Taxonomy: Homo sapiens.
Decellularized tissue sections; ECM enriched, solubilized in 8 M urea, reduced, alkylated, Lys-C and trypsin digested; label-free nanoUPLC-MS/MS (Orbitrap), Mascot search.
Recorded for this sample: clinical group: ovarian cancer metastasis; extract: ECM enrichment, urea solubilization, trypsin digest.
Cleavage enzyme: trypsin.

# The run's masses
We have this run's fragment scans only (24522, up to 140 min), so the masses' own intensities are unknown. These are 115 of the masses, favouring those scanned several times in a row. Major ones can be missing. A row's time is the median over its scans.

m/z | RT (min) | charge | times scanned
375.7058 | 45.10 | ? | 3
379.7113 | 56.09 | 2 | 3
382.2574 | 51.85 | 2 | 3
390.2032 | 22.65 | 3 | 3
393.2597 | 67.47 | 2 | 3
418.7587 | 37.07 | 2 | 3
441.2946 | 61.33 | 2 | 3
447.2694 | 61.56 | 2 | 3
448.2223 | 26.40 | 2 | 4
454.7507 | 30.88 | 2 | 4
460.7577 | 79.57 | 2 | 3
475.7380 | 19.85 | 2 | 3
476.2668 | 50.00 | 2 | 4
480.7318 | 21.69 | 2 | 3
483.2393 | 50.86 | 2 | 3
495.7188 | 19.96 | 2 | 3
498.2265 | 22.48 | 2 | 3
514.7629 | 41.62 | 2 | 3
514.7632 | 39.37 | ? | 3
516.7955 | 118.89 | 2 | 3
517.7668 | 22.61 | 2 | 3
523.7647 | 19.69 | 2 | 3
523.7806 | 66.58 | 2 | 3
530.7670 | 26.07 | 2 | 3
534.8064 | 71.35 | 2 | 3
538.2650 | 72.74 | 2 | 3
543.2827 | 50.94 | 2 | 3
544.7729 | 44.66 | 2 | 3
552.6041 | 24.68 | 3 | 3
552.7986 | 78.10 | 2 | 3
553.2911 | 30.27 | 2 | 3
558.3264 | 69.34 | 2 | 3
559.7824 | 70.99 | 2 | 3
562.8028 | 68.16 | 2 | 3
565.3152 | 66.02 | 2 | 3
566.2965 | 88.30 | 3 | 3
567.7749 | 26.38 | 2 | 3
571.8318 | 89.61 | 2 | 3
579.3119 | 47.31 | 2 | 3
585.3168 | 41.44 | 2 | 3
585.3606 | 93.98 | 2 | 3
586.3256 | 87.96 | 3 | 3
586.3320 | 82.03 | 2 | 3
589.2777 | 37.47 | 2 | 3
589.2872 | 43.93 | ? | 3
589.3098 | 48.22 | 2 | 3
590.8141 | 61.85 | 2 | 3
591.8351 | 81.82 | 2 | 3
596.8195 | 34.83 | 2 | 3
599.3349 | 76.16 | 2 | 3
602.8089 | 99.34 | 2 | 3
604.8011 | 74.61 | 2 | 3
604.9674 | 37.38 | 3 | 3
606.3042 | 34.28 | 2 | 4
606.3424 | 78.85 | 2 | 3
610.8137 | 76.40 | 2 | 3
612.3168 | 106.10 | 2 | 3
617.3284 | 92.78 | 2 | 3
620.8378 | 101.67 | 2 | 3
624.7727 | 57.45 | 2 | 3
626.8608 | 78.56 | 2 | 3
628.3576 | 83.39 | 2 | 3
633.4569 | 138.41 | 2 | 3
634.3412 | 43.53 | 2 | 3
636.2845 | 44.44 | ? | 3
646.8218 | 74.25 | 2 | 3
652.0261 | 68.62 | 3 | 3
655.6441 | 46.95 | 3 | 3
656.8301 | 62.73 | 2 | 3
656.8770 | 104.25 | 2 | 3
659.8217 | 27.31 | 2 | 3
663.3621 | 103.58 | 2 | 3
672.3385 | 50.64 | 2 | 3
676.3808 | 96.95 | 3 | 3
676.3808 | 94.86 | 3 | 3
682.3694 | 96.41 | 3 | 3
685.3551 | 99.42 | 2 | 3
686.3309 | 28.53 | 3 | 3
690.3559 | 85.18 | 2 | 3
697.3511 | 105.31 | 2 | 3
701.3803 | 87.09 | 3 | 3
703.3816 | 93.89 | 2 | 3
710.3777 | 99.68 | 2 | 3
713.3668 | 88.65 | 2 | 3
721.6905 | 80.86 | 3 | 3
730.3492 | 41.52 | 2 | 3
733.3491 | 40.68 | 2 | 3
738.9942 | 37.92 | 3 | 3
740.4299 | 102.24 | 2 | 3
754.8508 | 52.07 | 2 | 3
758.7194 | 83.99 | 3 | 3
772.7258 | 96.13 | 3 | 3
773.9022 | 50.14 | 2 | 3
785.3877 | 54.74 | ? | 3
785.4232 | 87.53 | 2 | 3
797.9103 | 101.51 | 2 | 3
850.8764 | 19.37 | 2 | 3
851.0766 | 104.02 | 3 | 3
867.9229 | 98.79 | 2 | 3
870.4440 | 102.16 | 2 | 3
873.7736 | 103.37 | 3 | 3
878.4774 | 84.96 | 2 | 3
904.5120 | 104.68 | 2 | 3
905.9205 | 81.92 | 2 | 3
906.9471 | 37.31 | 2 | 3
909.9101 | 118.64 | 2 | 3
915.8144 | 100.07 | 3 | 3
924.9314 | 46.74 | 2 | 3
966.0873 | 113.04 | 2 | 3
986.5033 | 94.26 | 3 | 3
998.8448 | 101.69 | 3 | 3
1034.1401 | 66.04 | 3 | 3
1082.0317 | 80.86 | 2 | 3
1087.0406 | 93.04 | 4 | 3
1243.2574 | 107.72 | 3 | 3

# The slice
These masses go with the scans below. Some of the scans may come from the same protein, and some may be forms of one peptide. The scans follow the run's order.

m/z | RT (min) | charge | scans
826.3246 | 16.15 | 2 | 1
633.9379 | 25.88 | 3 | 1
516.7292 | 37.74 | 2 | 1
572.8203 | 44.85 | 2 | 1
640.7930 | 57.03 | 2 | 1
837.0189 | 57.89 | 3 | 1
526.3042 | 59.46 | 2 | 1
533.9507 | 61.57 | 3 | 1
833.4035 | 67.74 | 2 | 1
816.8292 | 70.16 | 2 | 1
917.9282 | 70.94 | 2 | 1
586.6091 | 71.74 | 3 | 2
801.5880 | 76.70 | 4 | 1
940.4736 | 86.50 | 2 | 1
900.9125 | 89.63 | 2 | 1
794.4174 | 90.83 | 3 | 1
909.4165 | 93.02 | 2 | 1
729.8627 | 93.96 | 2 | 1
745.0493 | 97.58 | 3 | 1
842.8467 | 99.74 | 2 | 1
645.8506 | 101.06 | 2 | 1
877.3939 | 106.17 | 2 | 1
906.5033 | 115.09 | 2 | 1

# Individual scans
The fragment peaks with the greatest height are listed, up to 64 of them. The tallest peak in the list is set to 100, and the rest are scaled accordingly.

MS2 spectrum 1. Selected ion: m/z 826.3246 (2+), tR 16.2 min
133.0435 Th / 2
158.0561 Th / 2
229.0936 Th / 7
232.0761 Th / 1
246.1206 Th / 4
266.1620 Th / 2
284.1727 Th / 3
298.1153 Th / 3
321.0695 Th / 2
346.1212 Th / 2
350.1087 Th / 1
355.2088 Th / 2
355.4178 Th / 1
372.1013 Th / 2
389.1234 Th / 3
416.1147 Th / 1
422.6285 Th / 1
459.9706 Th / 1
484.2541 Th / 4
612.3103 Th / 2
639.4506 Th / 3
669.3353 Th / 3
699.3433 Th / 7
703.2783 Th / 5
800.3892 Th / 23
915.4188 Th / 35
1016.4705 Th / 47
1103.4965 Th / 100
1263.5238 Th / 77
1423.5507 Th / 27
Call: no peptide assigned

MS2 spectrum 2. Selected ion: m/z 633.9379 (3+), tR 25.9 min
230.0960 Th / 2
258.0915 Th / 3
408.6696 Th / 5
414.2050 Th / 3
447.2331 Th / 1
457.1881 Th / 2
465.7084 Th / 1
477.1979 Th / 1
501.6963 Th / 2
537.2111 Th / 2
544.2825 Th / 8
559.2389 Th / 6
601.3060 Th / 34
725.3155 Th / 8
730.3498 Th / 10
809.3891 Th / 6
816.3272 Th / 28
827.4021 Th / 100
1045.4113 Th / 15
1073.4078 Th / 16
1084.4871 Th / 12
Call: GGQC(cam)RPC(cam)PC(cam)PEGPGSQR (confident)
Protein: Laminin subunit beta-2 (LAMB2, P55268)
Explained peaks: {"internal PC(cam)-CO": 230.10, "internal PC(cam)": 258.09, "b7^2+": 408.67, "y8^2+": 414.21, "y4": 447.23, "b8^2+": 457.19, "b9^2+": 537.21, "y5": 544.28, "b5": 559.24, "y6": 601.31, "y7": 730.35, "y8-H2O": 809.39, "b7": 816.33, "y8": 827.40, "a9": 1045.41, "b9": 1073.41, "y10": 1084.49}

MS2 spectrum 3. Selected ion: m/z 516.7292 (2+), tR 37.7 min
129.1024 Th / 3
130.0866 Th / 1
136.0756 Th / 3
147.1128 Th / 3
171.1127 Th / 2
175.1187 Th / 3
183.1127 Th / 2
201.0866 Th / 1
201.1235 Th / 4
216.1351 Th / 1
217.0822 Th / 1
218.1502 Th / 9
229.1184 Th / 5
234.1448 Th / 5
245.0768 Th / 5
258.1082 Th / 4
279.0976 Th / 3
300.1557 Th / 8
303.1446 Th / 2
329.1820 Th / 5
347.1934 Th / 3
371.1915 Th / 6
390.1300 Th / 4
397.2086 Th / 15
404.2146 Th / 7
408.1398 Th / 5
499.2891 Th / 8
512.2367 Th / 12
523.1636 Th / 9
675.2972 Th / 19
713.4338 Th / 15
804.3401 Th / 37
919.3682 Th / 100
Call: IDEYDYSK (confident)
Protein: Succinate dehydrogenase [ubiquinone] flavoprotein subunit, mitochondrial (SDHA, P31040)
Explained peaks: {"y1-H2O": 129.10, "y1-NH3": 130.09, "Y immonium": 136.08, "y1": 147.11, "a2": 201.12, "y2-H2O": 216.14, "internal DE-CO": 217.08, "b2": 229.12, "y2": 234.14, "internal DE": 245.08, "internal YD": 279.10, "internal DEY-H2O": 390.13, "y3": 397.21, "internal DEY": 408.14, "y4": 512.24, "internal DEYD": 523.16, "y5": 675.30, "y6": 804.34, "y7": 919.37}

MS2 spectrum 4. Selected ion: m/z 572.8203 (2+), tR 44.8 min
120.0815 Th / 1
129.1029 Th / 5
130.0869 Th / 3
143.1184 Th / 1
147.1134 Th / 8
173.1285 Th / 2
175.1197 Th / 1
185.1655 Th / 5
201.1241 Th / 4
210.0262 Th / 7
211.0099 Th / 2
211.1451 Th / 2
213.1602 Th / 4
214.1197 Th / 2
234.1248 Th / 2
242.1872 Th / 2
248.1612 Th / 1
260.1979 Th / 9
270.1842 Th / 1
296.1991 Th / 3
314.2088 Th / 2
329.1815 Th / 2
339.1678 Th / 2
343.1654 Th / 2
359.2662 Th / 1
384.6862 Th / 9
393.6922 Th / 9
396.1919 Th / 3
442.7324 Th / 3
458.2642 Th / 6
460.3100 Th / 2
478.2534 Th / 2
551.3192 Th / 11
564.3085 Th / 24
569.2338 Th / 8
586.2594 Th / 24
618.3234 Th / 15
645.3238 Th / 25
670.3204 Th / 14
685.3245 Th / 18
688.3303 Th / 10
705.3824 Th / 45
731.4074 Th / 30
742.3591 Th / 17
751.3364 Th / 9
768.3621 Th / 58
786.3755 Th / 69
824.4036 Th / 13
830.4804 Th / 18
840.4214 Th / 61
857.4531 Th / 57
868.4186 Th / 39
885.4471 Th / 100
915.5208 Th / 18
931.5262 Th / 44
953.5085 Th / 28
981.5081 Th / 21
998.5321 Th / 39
Call: (carb)-REQEVTVLK (doubtful)
Protein: Myosin-11 (MYH11, P35749), if the peptide is right
Explained peaks: {"y1-H2O": 129.10, "y1-NH3": 130.09, "y1": 147.11, "internal VT-CO": 173.13, "internal VL-CO": 185.17, "internal VT": 201.12, "internal VL": 213.16, "y2-H2O": 242.19, "y2": 260.20, "internal TVL-H2O": 296.20, "internal TVL": 314.21, "b5^2+": 343.17, "y3": 359.27, "b6-H2O^2+": 384.69, "b6^2+": 393.69, "y4": 460.31, "precursor-NH3^2+": 564.31, "b4-NH3": 569.23, "b4": 586.26, "b5": 685.32, "b6-H2O": 768.36, "b6": 786.38, "a7": 857.45, "b7-NH3": 868.42, "b7": 885.45, "b8-NH3": 981.51, "b8": 998.53}

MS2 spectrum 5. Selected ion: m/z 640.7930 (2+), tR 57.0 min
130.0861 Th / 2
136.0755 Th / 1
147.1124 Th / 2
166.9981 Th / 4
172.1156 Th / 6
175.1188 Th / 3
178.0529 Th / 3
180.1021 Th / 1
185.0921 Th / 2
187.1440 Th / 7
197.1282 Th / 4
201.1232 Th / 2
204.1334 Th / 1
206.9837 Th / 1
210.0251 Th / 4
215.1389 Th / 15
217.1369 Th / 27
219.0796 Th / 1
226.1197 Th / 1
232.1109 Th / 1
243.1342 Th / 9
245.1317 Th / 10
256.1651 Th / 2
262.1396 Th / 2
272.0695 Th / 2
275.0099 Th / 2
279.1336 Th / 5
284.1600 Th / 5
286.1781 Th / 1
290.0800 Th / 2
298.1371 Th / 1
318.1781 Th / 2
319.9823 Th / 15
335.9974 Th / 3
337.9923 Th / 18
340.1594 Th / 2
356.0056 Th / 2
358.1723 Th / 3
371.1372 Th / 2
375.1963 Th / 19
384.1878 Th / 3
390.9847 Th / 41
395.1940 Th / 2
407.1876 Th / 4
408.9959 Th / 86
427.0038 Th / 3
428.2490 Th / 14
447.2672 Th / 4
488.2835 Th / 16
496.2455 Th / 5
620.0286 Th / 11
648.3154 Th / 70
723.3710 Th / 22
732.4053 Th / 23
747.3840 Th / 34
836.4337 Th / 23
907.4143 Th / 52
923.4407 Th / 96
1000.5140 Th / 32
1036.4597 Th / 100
Call: MLEC(cam)VC(cam)LGNGK (confident)
Protein: Fibronectin (FN1, P02751)
Explained peaks: {"y1-NH3": 130.09, "y1": 147.11, "y2": 204.13, "internal LE-CO": 215.14, "a2": 217.14, "internal LE": 243.13, "b2": 245.13, "internal EC(cam)-H2O": 272.07, "internal EC(cam)": 290.08, "y3": 318.18, "y4-NH3": 358.17, "y4": 375.20, "y5": 488.28, "y6": 648.32, "y7": 747.38, "y8": 907.41, "y9": 1036.46}

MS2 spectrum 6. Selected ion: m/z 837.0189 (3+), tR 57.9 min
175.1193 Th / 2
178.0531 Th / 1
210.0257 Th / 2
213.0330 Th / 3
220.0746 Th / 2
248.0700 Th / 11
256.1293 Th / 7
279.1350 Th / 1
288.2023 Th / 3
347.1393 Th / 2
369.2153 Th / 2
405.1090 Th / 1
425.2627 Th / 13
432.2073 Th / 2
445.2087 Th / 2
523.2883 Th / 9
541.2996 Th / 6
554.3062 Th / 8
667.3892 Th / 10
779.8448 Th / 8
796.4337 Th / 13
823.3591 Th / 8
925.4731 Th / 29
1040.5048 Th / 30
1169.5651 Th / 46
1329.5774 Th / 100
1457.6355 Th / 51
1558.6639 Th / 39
Call: SC(cam)VGETTESTQC(cam)EDEELEHLR (confident)
Protein: Complement component C7 (C7, P10643)
Explained peaks: {"y1": 175.12, "a2": 220.07, "b2": 248.07, "y2": 288.20, "b3": 347.14, "internal C(cam)ED": 405.11, "y3": 425.26, "y4": 554.31, "y5": 667.39, "y12^2+": 779.84, "y6": 796.43, "y13^2+": 823.36, "y7": 925.47, "y8": 1040.50, "y10": 1329.58, "y11": 1457.64}

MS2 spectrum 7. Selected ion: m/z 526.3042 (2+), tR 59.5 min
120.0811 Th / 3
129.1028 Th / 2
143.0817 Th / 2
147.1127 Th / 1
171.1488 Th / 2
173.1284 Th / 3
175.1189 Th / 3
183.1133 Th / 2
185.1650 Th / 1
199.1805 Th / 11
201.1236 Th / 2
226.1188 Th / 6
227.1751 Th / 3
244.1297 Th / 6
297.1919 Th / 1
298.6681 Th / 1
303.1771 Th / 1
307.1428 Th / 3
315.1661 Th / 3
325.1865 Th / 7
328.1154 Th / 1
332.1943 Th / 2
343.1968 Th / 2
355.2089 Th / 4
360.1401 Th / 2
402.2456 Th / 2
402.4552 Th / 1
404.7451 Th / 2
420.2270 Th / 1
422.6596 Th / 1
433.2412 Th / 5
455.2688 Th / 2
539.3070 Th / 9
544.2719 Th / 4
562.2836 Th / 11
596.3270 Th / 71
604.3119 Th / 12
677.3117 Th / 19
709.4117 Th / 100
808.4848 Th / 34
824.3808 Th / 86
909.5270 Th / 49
Call: (carb)-VTVLGHVQR (leaning)
Protein: ATP-dependent 6-phosphofructokinase, muscle type (PFKM, P08237) (or a close relative), if the peptide is right
Explained peaks: {"b1": 143.08, "internal TV-CO": 173.13, "y1": 175.12, "internal TV-H2O": 183.11, "internal TV": 201.12, "b2-H2O": 226.12, "b2": 244.13, "y5^2+": 298.67, "y2": 303.18, "b3-H2O": 325.19, "b3": 343.20, "y6^2+": 355.21, "y3": 402.25, "y7^2+": 404.75, "y8^2+": 455.27, "y4": 539.31, "y5": 596.33, "y6": 709.41, "y7": 808.48, "y8": 909.53}

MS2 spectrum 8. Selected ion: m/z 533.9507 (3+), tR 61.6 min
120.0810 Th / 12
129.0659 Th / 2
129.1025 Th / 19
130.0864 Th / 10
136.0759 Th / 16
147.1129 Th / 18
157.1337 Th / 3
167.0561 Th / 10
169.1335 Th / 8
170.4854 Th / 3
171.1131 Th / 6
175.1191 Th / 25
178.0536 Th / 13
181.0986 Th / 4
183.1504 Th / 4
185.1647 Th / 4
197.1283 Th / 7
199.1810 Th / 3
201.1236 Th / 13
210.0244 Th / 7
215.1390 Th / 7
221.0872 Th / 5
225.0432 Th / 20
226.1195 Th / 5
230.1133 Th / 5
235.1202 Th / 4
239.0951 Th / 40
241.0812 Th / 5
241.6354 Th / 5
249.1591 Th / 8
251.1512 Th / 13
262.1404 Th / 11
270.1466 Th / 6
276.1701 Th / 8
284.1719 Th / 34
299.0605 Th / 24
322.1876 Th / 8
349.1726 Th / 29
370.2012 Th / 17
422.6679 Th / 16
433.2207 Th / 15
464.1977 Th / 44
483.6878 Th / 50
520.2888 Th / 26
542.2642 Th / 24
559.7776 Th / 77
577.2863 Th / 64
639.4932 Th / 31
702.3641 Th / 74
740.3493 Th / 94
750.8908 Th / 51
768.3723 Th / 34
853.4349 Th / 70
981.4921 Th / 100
Call: VPTAIHQLYLDSN(deam)K (confident)
Protein: Prolargin (PRELP, P51888)
Explained peaks: {"y1-H2O": 129.10, "y1-NH3": 130.09, "Y immonium": 136.08, "y1": 147.11, "a2": 169.13, "b2": 197.13, "internal IH": 251.15, "y2": 262.14, "internal PTA": 270.15, "internal AIH": 322.19, "y3": 349.17, "y4": 464.20, "internal PTAIH": 520.29, "y9^2+": 559.78, "y5": 577.29, "y12^2+": 702.36, "y6": 740.35, "y13^2+": 750.89, "y7": 853.43, "y8": 981.49}

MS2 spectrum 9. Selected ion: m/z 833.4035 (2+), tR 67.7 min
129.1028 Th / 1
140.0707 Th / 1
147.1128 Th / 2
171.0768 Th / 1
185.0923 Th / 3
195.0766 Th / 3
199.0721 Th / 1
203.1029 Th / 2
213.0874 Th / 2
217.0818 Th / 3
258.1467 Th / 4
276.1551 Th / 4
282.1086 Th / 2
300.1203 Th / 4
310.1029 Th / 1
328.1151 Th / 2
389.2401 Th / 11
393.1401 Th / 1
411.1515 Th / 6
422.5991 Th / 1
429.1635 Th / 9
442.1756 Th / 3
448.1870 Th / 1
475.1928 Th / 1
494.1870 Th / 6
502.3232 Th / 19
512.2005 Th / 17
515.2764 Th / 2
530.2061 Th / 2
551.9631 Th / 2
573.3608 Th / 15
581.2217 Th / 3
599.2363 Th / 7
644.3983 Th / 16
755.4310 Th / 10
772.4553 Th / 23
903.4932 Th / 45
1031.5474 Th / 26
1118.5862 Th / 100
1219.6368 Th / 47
Call: ETN(deam)TTSQMQAALLEK (fairly confident)
Protein: EMILIN-1 (EMILIN1, Q9Y6C2)
Explained peaks: {"y1-H2O": 129.10, "y1": 147.11, "internal TN(deam)-H2O": 199.07, "a2": 203.10, "b2-H2O": 213.09, "internal TN(deam)": 217.08, "y2-H2O": 258.15, "y2": 276.16, "b3-H2O": 328.12, "y3": 389.24, "b4-H2O": 429.16, "internal TSQM": 448.19, "internal SQMQ": 475.19, "y4": 502.32, "b5-H2O": 530.21, "y5": 573.36, "y6": 644.40, "y7-NH3": 755.43, "y7": 772.46, "y8": 903.49, "y9": 1031.55, "y10": 1118.59, "y11": 1219.64}

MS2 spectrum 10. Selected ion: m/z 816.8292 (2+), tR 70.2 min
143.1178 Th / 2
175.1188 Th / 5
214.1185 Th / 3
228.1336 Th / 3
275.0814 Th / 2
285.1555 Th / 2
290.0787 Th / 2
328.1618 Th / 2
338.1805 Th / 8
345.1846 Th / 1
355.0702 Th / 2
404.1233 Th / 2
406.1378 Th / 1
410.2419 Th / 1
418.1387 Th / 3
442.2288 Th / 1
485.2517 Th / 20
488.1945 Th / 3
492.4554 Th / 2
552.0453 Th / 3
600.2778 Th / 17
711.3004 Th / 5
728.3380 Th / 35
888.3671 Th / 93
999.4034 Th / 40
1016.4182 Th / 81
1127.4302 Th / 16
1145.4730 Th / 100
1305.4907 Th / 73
Call: (carb)-GLNC(cam)EQC(cam)QDFYR (fairly confident)
Protein: Laminin subunit beta-2 (LAMB2, P55268)
Explained peaks: {"y1": 175.12, "b2": 214.12, "internal LN": 228.13, "internal NC(cam)": 275.08, "internal C(cam)E": 290.08, "b3": 328.16, "y2": 338.18, "internal NC(cam)E": 404.12, "internal C(cam)EQ": 418.14, "y3": 485.25, "b4": 488.19, "y4": 600.28, "y5-NH3": 711.30, "y5": 728.34, "y6": 888.37, "y7-NH3": 999.40, "y7": 1016.42, "y8": 1145.47, "y9": 1305.49}

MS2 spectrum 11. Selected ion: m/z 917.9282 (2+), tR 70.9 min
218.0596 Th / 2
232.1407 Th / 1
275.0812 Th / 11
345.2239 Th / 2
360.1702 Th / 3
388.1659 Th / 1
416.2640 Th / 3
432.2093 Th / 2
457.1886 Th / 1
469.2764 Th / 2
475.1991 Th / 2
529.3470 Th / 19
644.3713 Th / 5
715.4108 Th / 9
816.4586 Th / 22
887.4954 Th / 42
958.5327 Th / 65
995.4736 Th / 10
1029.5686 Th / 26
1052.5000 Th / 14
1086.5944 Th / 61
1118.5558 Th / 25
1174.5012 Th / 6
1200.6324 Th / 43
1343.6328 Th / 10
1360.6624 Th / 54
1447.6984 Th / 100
Call: C(cam)GGLSC(cam)NGAAATADLALGR (confident)
Protein: Laminin subunit beta-2 (LAMB2, P55268)
Explained peaks: {"b2": 218.06, "y2": 232.14, "b3": 275.08, "y3": 345.22, "a4": 360.17, "b4": 388.17, "y4": 416.26, "b5-H2O": 457.19, "b5": 475.20, "y5": 529.35, "y6": 644.37, "y7": 715.41, "y8": 816.46, "y9": 887.50, "y10": 958.53, "y11": 1029.57, "y12": 1086.59, "y13": 1200.63, "y14-NH3": 1343.63, "y14": 1360.66, "y15": 1447.70}

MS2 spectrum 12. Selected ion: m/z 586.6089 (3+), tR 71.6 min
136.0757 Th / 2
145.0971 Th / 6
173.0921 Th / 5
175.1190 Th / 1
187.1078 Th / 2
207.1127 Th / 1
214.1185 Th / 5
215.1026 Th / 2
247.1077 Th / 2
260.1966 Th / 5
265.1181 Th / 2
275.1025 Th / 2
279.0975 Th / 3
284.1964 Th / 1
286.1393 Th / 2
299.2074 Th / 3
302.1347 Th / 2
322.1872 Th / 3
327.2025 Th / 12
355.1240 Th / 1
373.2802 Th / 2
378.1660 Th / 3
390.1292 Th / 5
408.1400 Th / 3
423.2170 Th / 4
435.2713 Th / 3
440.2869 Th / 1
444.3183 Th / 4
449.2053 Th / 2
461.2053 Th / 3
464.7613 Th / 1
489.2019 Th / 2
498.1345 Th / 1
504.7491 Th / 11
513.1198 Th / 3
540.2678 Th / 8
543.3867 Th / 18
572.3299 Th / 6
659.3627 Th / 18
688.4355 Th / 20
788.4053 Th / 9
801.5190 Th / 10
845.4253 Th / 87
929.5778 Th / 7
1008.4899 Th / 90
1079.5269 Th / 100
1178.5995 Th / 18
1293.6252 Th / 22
Call: TAEYDVAYGESHLFR (confident)
Protein: Collagen alpha-1(VI) chain (COL6A1, P12109)
Explained peaks: {"Y immonium": 136.08, "a2": 145.10, "b2": 173.09, "y1": 175.12, "internal DV-CO": 187.11, "internal DV": 215.10, "internal YD": 279.10, "internal DVA": 286.14, "b3": 302.13, "y2": 322.19, "internal YDV": 378.17, "internal EYD-H2O": 390.13, "internal EYD": 408.14, "y7^2+": 423.22, "y3": 435.27, "internal YDVA": 449.21, "y8^2+": 504.75, "y9^2+": 540.27, "y4": 572.33, "y5": 659.36, "y6": 788.41, "y7": 845.43, "y8": 1008.49, "y9": 1079.53, "y10": 1178.60, "y11": 1293.63}

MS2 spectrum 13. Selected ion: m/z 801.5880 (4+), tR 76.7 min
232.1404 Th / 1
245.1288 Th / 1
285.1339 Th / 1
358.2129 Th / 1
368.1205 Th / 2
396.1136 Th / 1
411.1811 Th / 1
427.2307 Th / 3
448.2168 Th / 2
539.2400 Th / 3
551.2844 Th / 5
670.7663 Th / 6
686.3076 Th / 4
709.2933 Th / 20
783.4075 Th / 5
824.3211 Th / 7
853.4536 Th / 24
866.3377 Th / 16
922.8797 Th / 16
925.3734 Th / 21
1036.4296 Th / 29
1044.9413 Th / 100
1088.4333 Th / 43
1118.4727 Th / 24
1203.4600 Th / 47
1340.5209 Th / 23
Call: GGNSNGALC(cam)HFPFLYNNHN(deam)YTDC(cam)TSEGR (fairly confident)
Protein: Fibronectin (FN1, P02751)
Explained peaks: {"y2": 232.14, "internal FP": 245.13, "internal HF": 285.13, "internal PFL": 358.21, "internal LC(cam)H": 411.18, "y4": 448.22, "y11^2+": 670.77, "y6": 709.29, "y7": 824.32, "y14^2+": 866.34, "y15^2+": 922.88, "y8": 925.37, "y17-NH3^2+": 1036.43, "y17^2+": 1044.94, "y9": 1088.43, "y18^2+": 1118.47, "y10": 1203.46, "y11": 1340.52}

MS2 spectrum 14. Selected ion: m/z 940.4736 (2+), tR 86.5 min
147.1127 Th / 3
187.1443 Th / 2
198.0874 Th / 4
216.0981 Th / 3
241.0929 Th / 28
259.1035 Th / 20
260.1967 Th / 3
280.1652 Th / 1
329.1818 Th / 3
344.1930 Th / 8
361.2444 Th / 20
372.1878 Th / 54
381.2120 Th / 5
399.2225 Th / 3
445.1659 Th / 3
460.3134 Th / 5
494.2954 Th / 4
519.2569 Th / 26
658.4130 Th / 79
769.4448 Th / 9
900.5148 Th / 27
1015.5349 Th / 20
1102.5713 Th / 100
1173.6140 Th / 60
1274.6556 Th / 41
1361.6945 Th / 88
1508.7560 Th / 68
Call: (carb)-SQIFSTASDNQPTVTIK (fairly confident)
Protein: Endoplasmic reticulum chaperone BiP (HSPA5, P11021)
Explained peaks: {"y1": 147.11, "b2-H2O": 241.09, "b2": 259.10, "y2": 260.20, "a3": 344.19, "y3": 361.24, "b3": 372.19, "internal PTVT": 399.22, "internal SDNQ": 445.17, "y4": 460.31, "b4": 519.26, "y6": 658.41, "y7-NH3": 769.44, "y8": 900.51, "y9": 1015.53, "y10": 1102.57, "y11": 1173.61, "y12": 1274.66, "y13": 1361.69, "y14": 1508.76}

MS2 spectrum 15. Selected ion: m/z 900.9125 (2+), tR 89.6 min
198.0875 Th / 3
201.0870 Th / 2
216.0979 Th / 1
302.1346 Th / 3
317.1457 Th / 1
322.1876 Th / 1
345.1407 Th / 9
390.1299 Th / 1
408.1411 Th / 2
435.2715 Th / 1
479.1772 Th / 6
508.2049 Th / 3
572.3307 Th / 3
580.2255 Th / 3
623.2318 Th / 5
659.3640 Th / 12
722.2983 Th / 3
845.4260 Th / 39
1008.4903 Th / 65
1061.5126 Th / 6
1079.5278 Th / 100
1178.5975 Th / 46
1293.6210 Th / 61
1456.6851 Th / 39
Compared with scan 12, the neutral mass is about 43.01 Da heavier. Recurring here: scan 12's y3, y4, y5, y7, y8, y9, y10 and y11. Moved by the same mass: that scan's b2 to 216.10, b3 to 345.14.
Call: (carb)-TAEYDVAYGESHLFR (fairly confident)
Protein: Collagen alpha-1(VI) chain (COL6A1, P12109)
Explained peaks: {"b2-H2O": 198.09, "internal AE": 201.09, "b2": 216.10, "a3": 317.15, "y2": 322.19, "b3": 345.14, "internal EYD-H2O": 390.13, "internal EYD": 408.14, "y3": 435.27, "internal AEYD": 479.18, "b4": 508.20, "y4": 572.33, "b5": 623.23, "y5": 659.36, "b6": 722.30, "y7": 845.43, "y8": 1008.49, "y9-H2O": 1061.51, "y9": 1079.53, "y10": 1178.60, "y11": 1293.62, "y12": 1456.69}

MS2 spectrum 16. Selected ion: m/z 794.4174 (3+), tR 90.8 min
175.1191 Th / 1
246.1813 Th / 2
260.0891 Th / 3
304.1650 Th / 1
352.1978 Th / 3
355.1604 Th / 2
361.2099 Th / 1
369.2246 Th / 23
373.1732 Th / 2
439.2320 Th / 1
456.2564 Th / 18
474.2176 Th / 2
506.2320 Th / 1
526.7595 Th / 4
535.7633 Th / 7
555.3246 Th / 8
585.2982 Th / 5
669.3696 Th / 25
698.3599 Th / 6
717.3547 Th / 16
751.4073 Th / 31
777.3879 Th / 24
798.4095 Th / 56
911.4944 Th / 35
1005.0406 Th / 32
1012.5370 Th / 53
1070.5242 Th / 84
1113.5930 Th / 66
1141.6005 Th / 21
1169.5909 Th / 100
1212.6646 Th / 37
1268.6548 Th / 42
Call: (carb)-DTLTSRPAQGVVTTLENVSPPR (leaning)
Protein: Fibronectin (FN1, P02751), if the peptide is right
Explained peaks: {"y1": 175.12, "b2": 260.09, "y3-NH3": 352.20, "b3-H2O": 355.16, "y3": 369.22, "b3": 373.17, "y4-NH3": 439.23, "y4": 456.26, "b4": 474.22, "b10-H2O^2+": 526.76, "b10^2+": 535.76, "y5": 555.32, "b11^2+": 585.30, "y6": 669.37, "b6": 717.35, "y7": 798.41, "y8": 911.49, "y19^2+": 1005.04, "y9": 1012.54, "b10": 1070.52, "y10": 1113.59, "a11": 1141.60, "b11": 1169.59, "y11": 1212.66, "b12": 1268.65}

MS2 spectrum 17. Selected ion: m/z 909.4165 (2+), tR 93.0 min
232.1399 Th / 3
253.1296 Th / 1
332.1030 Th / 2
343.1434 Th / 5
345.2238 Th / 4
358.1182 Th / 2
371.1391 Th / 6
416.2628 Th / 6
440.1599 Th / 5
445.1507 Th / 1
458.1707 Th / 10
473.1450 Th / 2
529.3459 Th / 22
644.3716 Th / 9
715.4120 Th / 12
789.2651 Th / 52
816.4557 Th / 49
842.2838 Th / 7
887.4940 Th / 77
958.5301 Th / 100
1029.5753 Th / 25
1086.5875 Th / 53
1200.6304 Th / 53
Relative to scan 11, the neutral mass is about 17.02 Da lighter. The peaks in common include scan 11's y6, y7, y8, y9, y10, y11, y12 and y13. Shifted by that mass: scan 11's b4 to 371.14, b5 to 458.17.
Call: C(pyrocam)GGLSC(cam)NGAAATADLALGR (leaning)
Protein: Laminin subunit beta-2 (LAMB2, P55268), if the peptide is right
Explained peaks: {"y2": 232.14, "internal C(cam)NG": 332.10, "a4": 343.14, "y3": 345.22, "b4": 371.14, "y4": 416.26, "b5-H2O": 440.16, "b5": 458.17, "y5": 529.35, "y6": 644.37, "y7": 715.41, "b8": 789.27, "y8": 816.46, "b9-H2O": 842.28, "y9": 887.49, "y10": 958.53, "y11": 1029.58, "y12": 1086.59, "y13": 1200.63}

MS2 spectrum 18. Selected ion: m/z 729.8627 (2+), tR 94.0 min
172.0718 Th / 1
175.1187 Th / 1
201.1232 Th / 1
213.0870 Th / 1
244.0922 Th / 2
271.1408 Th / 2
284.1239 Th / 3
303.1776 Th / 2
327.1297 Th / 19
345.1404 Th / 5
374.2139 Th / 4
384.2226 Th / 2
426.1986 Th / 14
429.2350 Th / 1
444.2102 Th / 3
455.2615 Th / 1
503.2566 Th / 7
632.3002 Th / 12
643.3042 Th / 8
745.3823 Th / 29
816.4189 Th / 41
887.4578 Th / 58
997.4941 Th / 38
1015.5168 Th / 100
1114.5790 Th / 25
Call: (carb)-AETVQAALEEAQR (fairly confident)
Protein: Laminin subunit beta-2 (LAMB2, P55268)
Explained peaks: {"y1": 175.12, "internal TV": 201.12, "b2": 244.09, "internal QAA": 271.14, "y2": 303.18, "b3-H2O": 327.13, "b3": 345.14, "y3": 374.21, "internal QAAL": 384.22, "b4-H2O": 426.20, "b4": 444.21, "y4": 503.26, "y5": 632.30, "b6": 643.30, "y6": 745.38, "y7": 816.42, "y8": 887.46, "y9": 1015.52, "y10": 1114.58}

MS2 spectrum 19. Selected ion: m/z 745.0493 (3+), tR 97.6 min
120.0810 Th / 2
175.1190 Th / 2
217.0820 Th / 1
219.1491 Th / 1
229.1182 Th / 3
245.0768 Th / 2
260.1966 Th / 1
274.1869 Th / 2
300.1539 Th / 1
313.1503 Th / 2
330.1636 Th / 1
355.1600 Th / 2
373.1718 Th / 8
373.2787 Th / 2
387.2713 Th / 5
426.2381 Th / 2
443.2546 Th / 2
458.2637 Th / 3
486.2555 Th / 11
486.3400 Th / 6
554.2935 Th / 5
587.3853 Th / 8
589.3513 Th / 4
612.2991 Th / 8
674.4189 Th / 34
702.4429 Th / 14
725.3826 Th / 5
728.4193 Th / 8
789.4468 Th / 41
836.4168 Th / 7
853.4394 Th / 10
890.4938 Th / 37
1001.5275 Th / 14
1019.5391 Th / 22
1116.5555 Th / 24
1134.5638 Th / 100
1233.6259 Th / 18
Call: LDAPTNLQFVN(deam)ETDSTVLVR (fairly confident)
Protein: Fibronectin (FN1, P02751)
Explained peaks: {"F immonium": 120.08, "y1": 175.12, "internal TD": 217.08, "b2": 229.12, "internal N(deam)E": 245.08, "y2": 274.19, "b3": 300.15, "internal PTN": 313.15, "y3": 387.27, "internal PTNL": 426.24, "y4": 486.34, "internal PTNLQ": 554.29, "y5": 587.39, "b6": 612.30, "y6": 674.42, "b7": 725.38, "y7": 789.45, "b8-NH3": 836.42, "b8": 853.44, "y8": 890.49, "y9-H2O": 1001.53, "y9": 1019.54, "y10-H2O": 1116.56, "y10": 1134.56, "y11": 1233.63}

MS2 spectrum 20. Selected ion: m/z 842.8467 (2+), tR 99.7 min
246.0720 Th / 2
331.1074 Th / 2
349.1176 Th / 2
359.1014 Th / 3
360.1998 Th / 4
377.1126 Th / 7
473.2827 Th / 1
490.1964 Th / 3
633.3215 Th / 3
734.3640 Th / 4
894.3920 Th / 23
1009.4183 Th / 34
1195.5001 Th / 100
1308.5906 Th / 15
Call: (carb)-DSMIWDC(cam)TC(cam)IGAGR (fairly confident)
Protein: Fibronectin (FN1, P02751)
Explained peaks: {"b2": 246.07, "a3": 349.12, "b3-H2O": 359.10, "y4": 360.20, "b3": 377.11, "y5": 473.28, "b4": 490.20, "y7": 734.36, "y8": 894.39, "y9": 1009.42, "y10": 1195.50, "y11": 1308.59}

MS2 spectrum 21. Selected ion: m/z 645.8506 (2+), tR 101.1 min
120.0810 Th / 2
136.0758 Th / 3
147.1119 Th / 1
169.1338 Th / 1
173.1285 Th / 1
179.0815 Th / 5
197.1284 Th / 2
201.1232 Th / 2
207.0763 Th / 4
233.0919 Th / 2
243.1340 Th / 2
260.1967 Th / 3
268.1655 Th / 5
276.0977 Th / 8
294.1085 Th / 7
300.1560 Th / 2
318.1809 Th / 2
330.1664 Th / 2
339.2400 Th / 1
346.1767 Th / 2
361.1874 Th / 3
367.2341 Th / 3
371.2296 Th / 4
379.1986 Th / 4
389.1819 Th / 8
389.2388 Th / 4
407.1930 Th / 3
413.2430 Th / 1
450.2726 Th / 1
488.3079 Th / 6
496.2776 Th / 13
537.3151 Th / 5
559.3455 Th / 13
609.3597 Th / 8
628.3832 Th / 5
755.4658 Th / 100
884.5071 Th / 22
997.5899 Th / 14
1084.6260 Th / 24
Call: (carb)-YSLEPVAVELK (fairly confident)
Protein: Phosphoglycerate kinase 1 (PGK1, P00558)
Explained peaks: {"Y immonium": 136.08, "y1": 147.11, "internal PV-CO": 169.13, "internal SL-CO": 173.13, "a1": 179.08, "internal PV": 197.13, "internal SL": 201.12, "b1": 207.08, "internal LE": 243.13, "y2": 260.20, "internal PVA": 268.17, "b2-H2O": 276.10, "b2": 294.11, "internal AVE": 300.16, "internal SLE": 330.17, "internal PVAV": 367.23, "y3-H2O": 371.23, "a3": 379.20, "b3-H2O": 389.18, "y3": 389.24, "b3": 407.19, "y4": 488.31, "internal PVAVE": 496.28, "y5": 559.35, "internal PVAVEL": 609.36, "y7": 755.47, "y8": 884.51, "y9": 997.59, "y10": 1084.63}

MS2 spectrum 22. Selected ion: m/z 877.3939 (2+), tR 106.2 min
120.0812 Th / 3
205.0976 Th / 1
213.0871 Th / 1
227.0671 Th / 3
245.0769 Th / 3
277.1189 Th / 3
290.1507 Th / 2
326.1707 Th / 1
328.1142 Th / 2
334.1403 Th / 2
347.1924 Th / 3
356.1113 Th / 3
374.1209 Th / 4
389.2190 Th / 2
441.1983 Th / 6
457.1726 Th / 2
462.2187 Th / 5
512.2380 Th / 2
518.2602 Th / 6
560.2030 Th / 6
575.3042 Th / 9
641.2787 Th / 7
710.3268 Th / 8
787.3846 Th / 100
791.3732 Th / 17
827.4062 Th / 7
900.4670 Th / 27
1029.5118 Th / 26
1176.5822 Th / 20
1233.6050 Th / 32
Call: EDEFGFEIPDIDAEK (confident)
Protein: Acyl carrier protein, mitochondrial (NDUFAB1, O14561)
Explained peaks: {"F immonium": 120.08, "internal FG": 205.10, "internal PD": 213.09, "b2-H2O": 227.07, "b2": 245.08, "internal EF": 277.12, "internal IPD": 326.17, "internal EFG": 334.14, "y3": 347.19, "b3-H2O": 356.11, "b3": 374.12, "internal PDID": 441.20, "y4": 462.22, "internal PDIDA": 512.24, "b5-H2O": 560.20, "y5": 575.30, "internal PDIDAE": 641.28, "y7": 787.38, "y8": 900.47, "y9": 1029.51, "y10": 1176.58, "y11": 1233.61}

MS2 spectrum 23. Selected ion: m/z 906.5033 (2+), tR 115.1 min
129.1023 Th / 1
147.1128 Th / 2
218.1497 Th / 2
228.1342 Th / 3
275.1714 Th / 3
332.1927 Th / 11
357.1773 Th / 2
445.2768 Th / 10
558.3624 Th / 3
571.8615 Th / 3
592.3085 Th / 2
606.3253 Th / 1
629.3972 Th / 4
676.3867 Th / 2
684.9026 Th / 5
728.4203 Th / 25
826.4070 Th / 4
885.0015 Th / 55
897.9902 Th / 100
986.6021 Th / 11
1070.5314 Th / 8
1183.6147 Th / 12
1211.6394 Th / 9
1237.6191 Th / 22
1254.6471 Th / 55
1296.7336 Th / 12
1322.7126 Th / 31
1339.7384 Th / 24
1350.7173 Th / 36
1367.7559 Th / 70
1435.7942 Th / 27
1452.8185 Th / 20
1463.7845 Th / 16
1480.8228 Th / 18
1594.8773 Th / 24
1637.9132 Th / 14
Call: (carb)-ALESPERPFLAILGGAK (fairly confident)
Protein: Phosphoglycerate kinase 1 (PGK1, P00558)
Explained peaks: {"y1-H2O": 129.10, "y1": 147.11, "y2": 218.15, "b2": 228.13, "y3": 275.17, "y4": 332.19, "b3": 357.18, "y5": 445.28, "y6": 558.36, "y11^2+": 571.86, "b10^2+": 592.31, "y7": 629.40, "y13-NH3^2+": 676.39, "y13^2+": 684.90, "y14^2+": 728.42, "b7": 826.41, "precursor-NH3^2+": 897.99, "y10": 986.60, "b9": 1070.53, "b10": 1183.61, "b11-NH3": 1237.62, "b11": 1254.65, "b12-NH3": 1350.72, "a13": 1452.82, "b13-NH3": 1463.78, "b13": 1480.82}

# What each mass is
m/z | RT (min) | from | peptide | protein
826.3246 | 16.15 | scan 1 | unassigned | -
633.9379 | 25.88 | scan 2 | GGQC(cam)RPC(cam)PC(cam)PEGPGSQR | LAMB2
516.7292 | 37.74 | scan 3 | IDEYDYSK | SDHA
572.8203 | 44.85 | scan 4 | (carb)-REQEVTVLK (only a guess) | MYH11, if the peptide is right
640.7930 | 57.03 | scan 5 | MLEC(cam)VC(cam)LGNGK | FN1
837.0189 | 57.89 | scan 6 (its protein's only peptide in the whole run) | SC(cam)VGETTESTQC(cam)EDEELEHLR | C7 (rests on one peptide)
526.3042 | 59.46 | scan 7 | (carb)-VTVLGHVQR (uncertain) | PFKM (or a close relative), if the peptide is right
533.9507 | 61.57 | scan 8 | VPTAIHQLYLDSN(deam)K | PRELP
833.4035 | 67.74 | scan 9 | ETN(deam)TTSQMQAALLEK | EMILIN1
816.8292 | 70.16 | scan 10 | (carb)-GLNC(cam)EQC(cam)QDFYR | LAMB2
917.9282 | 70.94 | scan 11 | C(cam)GGLSC(cam)NGAAATADLALGR | LAMB2
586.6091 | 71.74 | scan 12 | TAEYDVAYGESHLFR | COL6A1
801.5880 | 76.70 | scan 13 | GGNSNGALC(cam)HFPFLYNNHN(deam)YTDC(cam)TSEGR | FN1
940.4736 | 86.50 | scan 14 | (carb)-SQIFSTASDNQPTVTIK | HSPA5
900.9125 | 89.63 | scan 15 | (carb)-TAEYDVAYGESHLFR | COL6A1
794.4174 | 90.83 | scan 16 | (carb)-DTLTSRPAQGVVTTLENVSPPR (uncertain) | FN1, if the peptide is right
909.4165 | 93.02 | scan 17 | C(pyrocam)GGLSC(cam)NGAAATADLALGR (uncertain) | LAMB2, if the peptide is right
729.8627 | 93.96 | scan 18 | (carb)-AETVQAALEEAQR | LAMB2
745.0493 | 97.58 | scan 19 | LDAPTNLQFVN(deam)ETDSTVLVR | FN1
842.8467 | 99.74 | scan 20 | (carb)-DSMIWDC(cam)TC(cam)IGAGR | FN1
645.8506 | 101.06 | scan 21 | (carb)-YSLEPVAVELK | PGK1
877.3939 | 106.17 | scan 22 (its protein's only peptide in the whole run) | EDEFGFEIPDIDAEK | NDUFAB1 (rests on one peptide)
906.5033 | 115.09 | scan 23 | (carb)-ALESPERPFLAILGGAK | PGK1

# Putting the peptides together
- Scans 2, 10, 11 and 18: 4 peptides of Laminin subunit beta-2 (LAMB2, P55268). These scans cover residues 318-329, 921-937, 1437-1455 and 1604-1616 of its 1798 residues. Scan 17 may belong here too.
- Scans 5, 13, 19 and 20: 4 peptides of Fibronectin (FN1, P02751). These scans cover residues 117-130, 164-174, 412-439 and 997-1016 of its 2477 residues. Scan 16 may belong here too.
- Scans 21 and 23: 2 peptides of Phosphoglycerate kinase 1 (PGK1, P00558). These scans cover residues 76-86 and 200-216 of its 417 residues.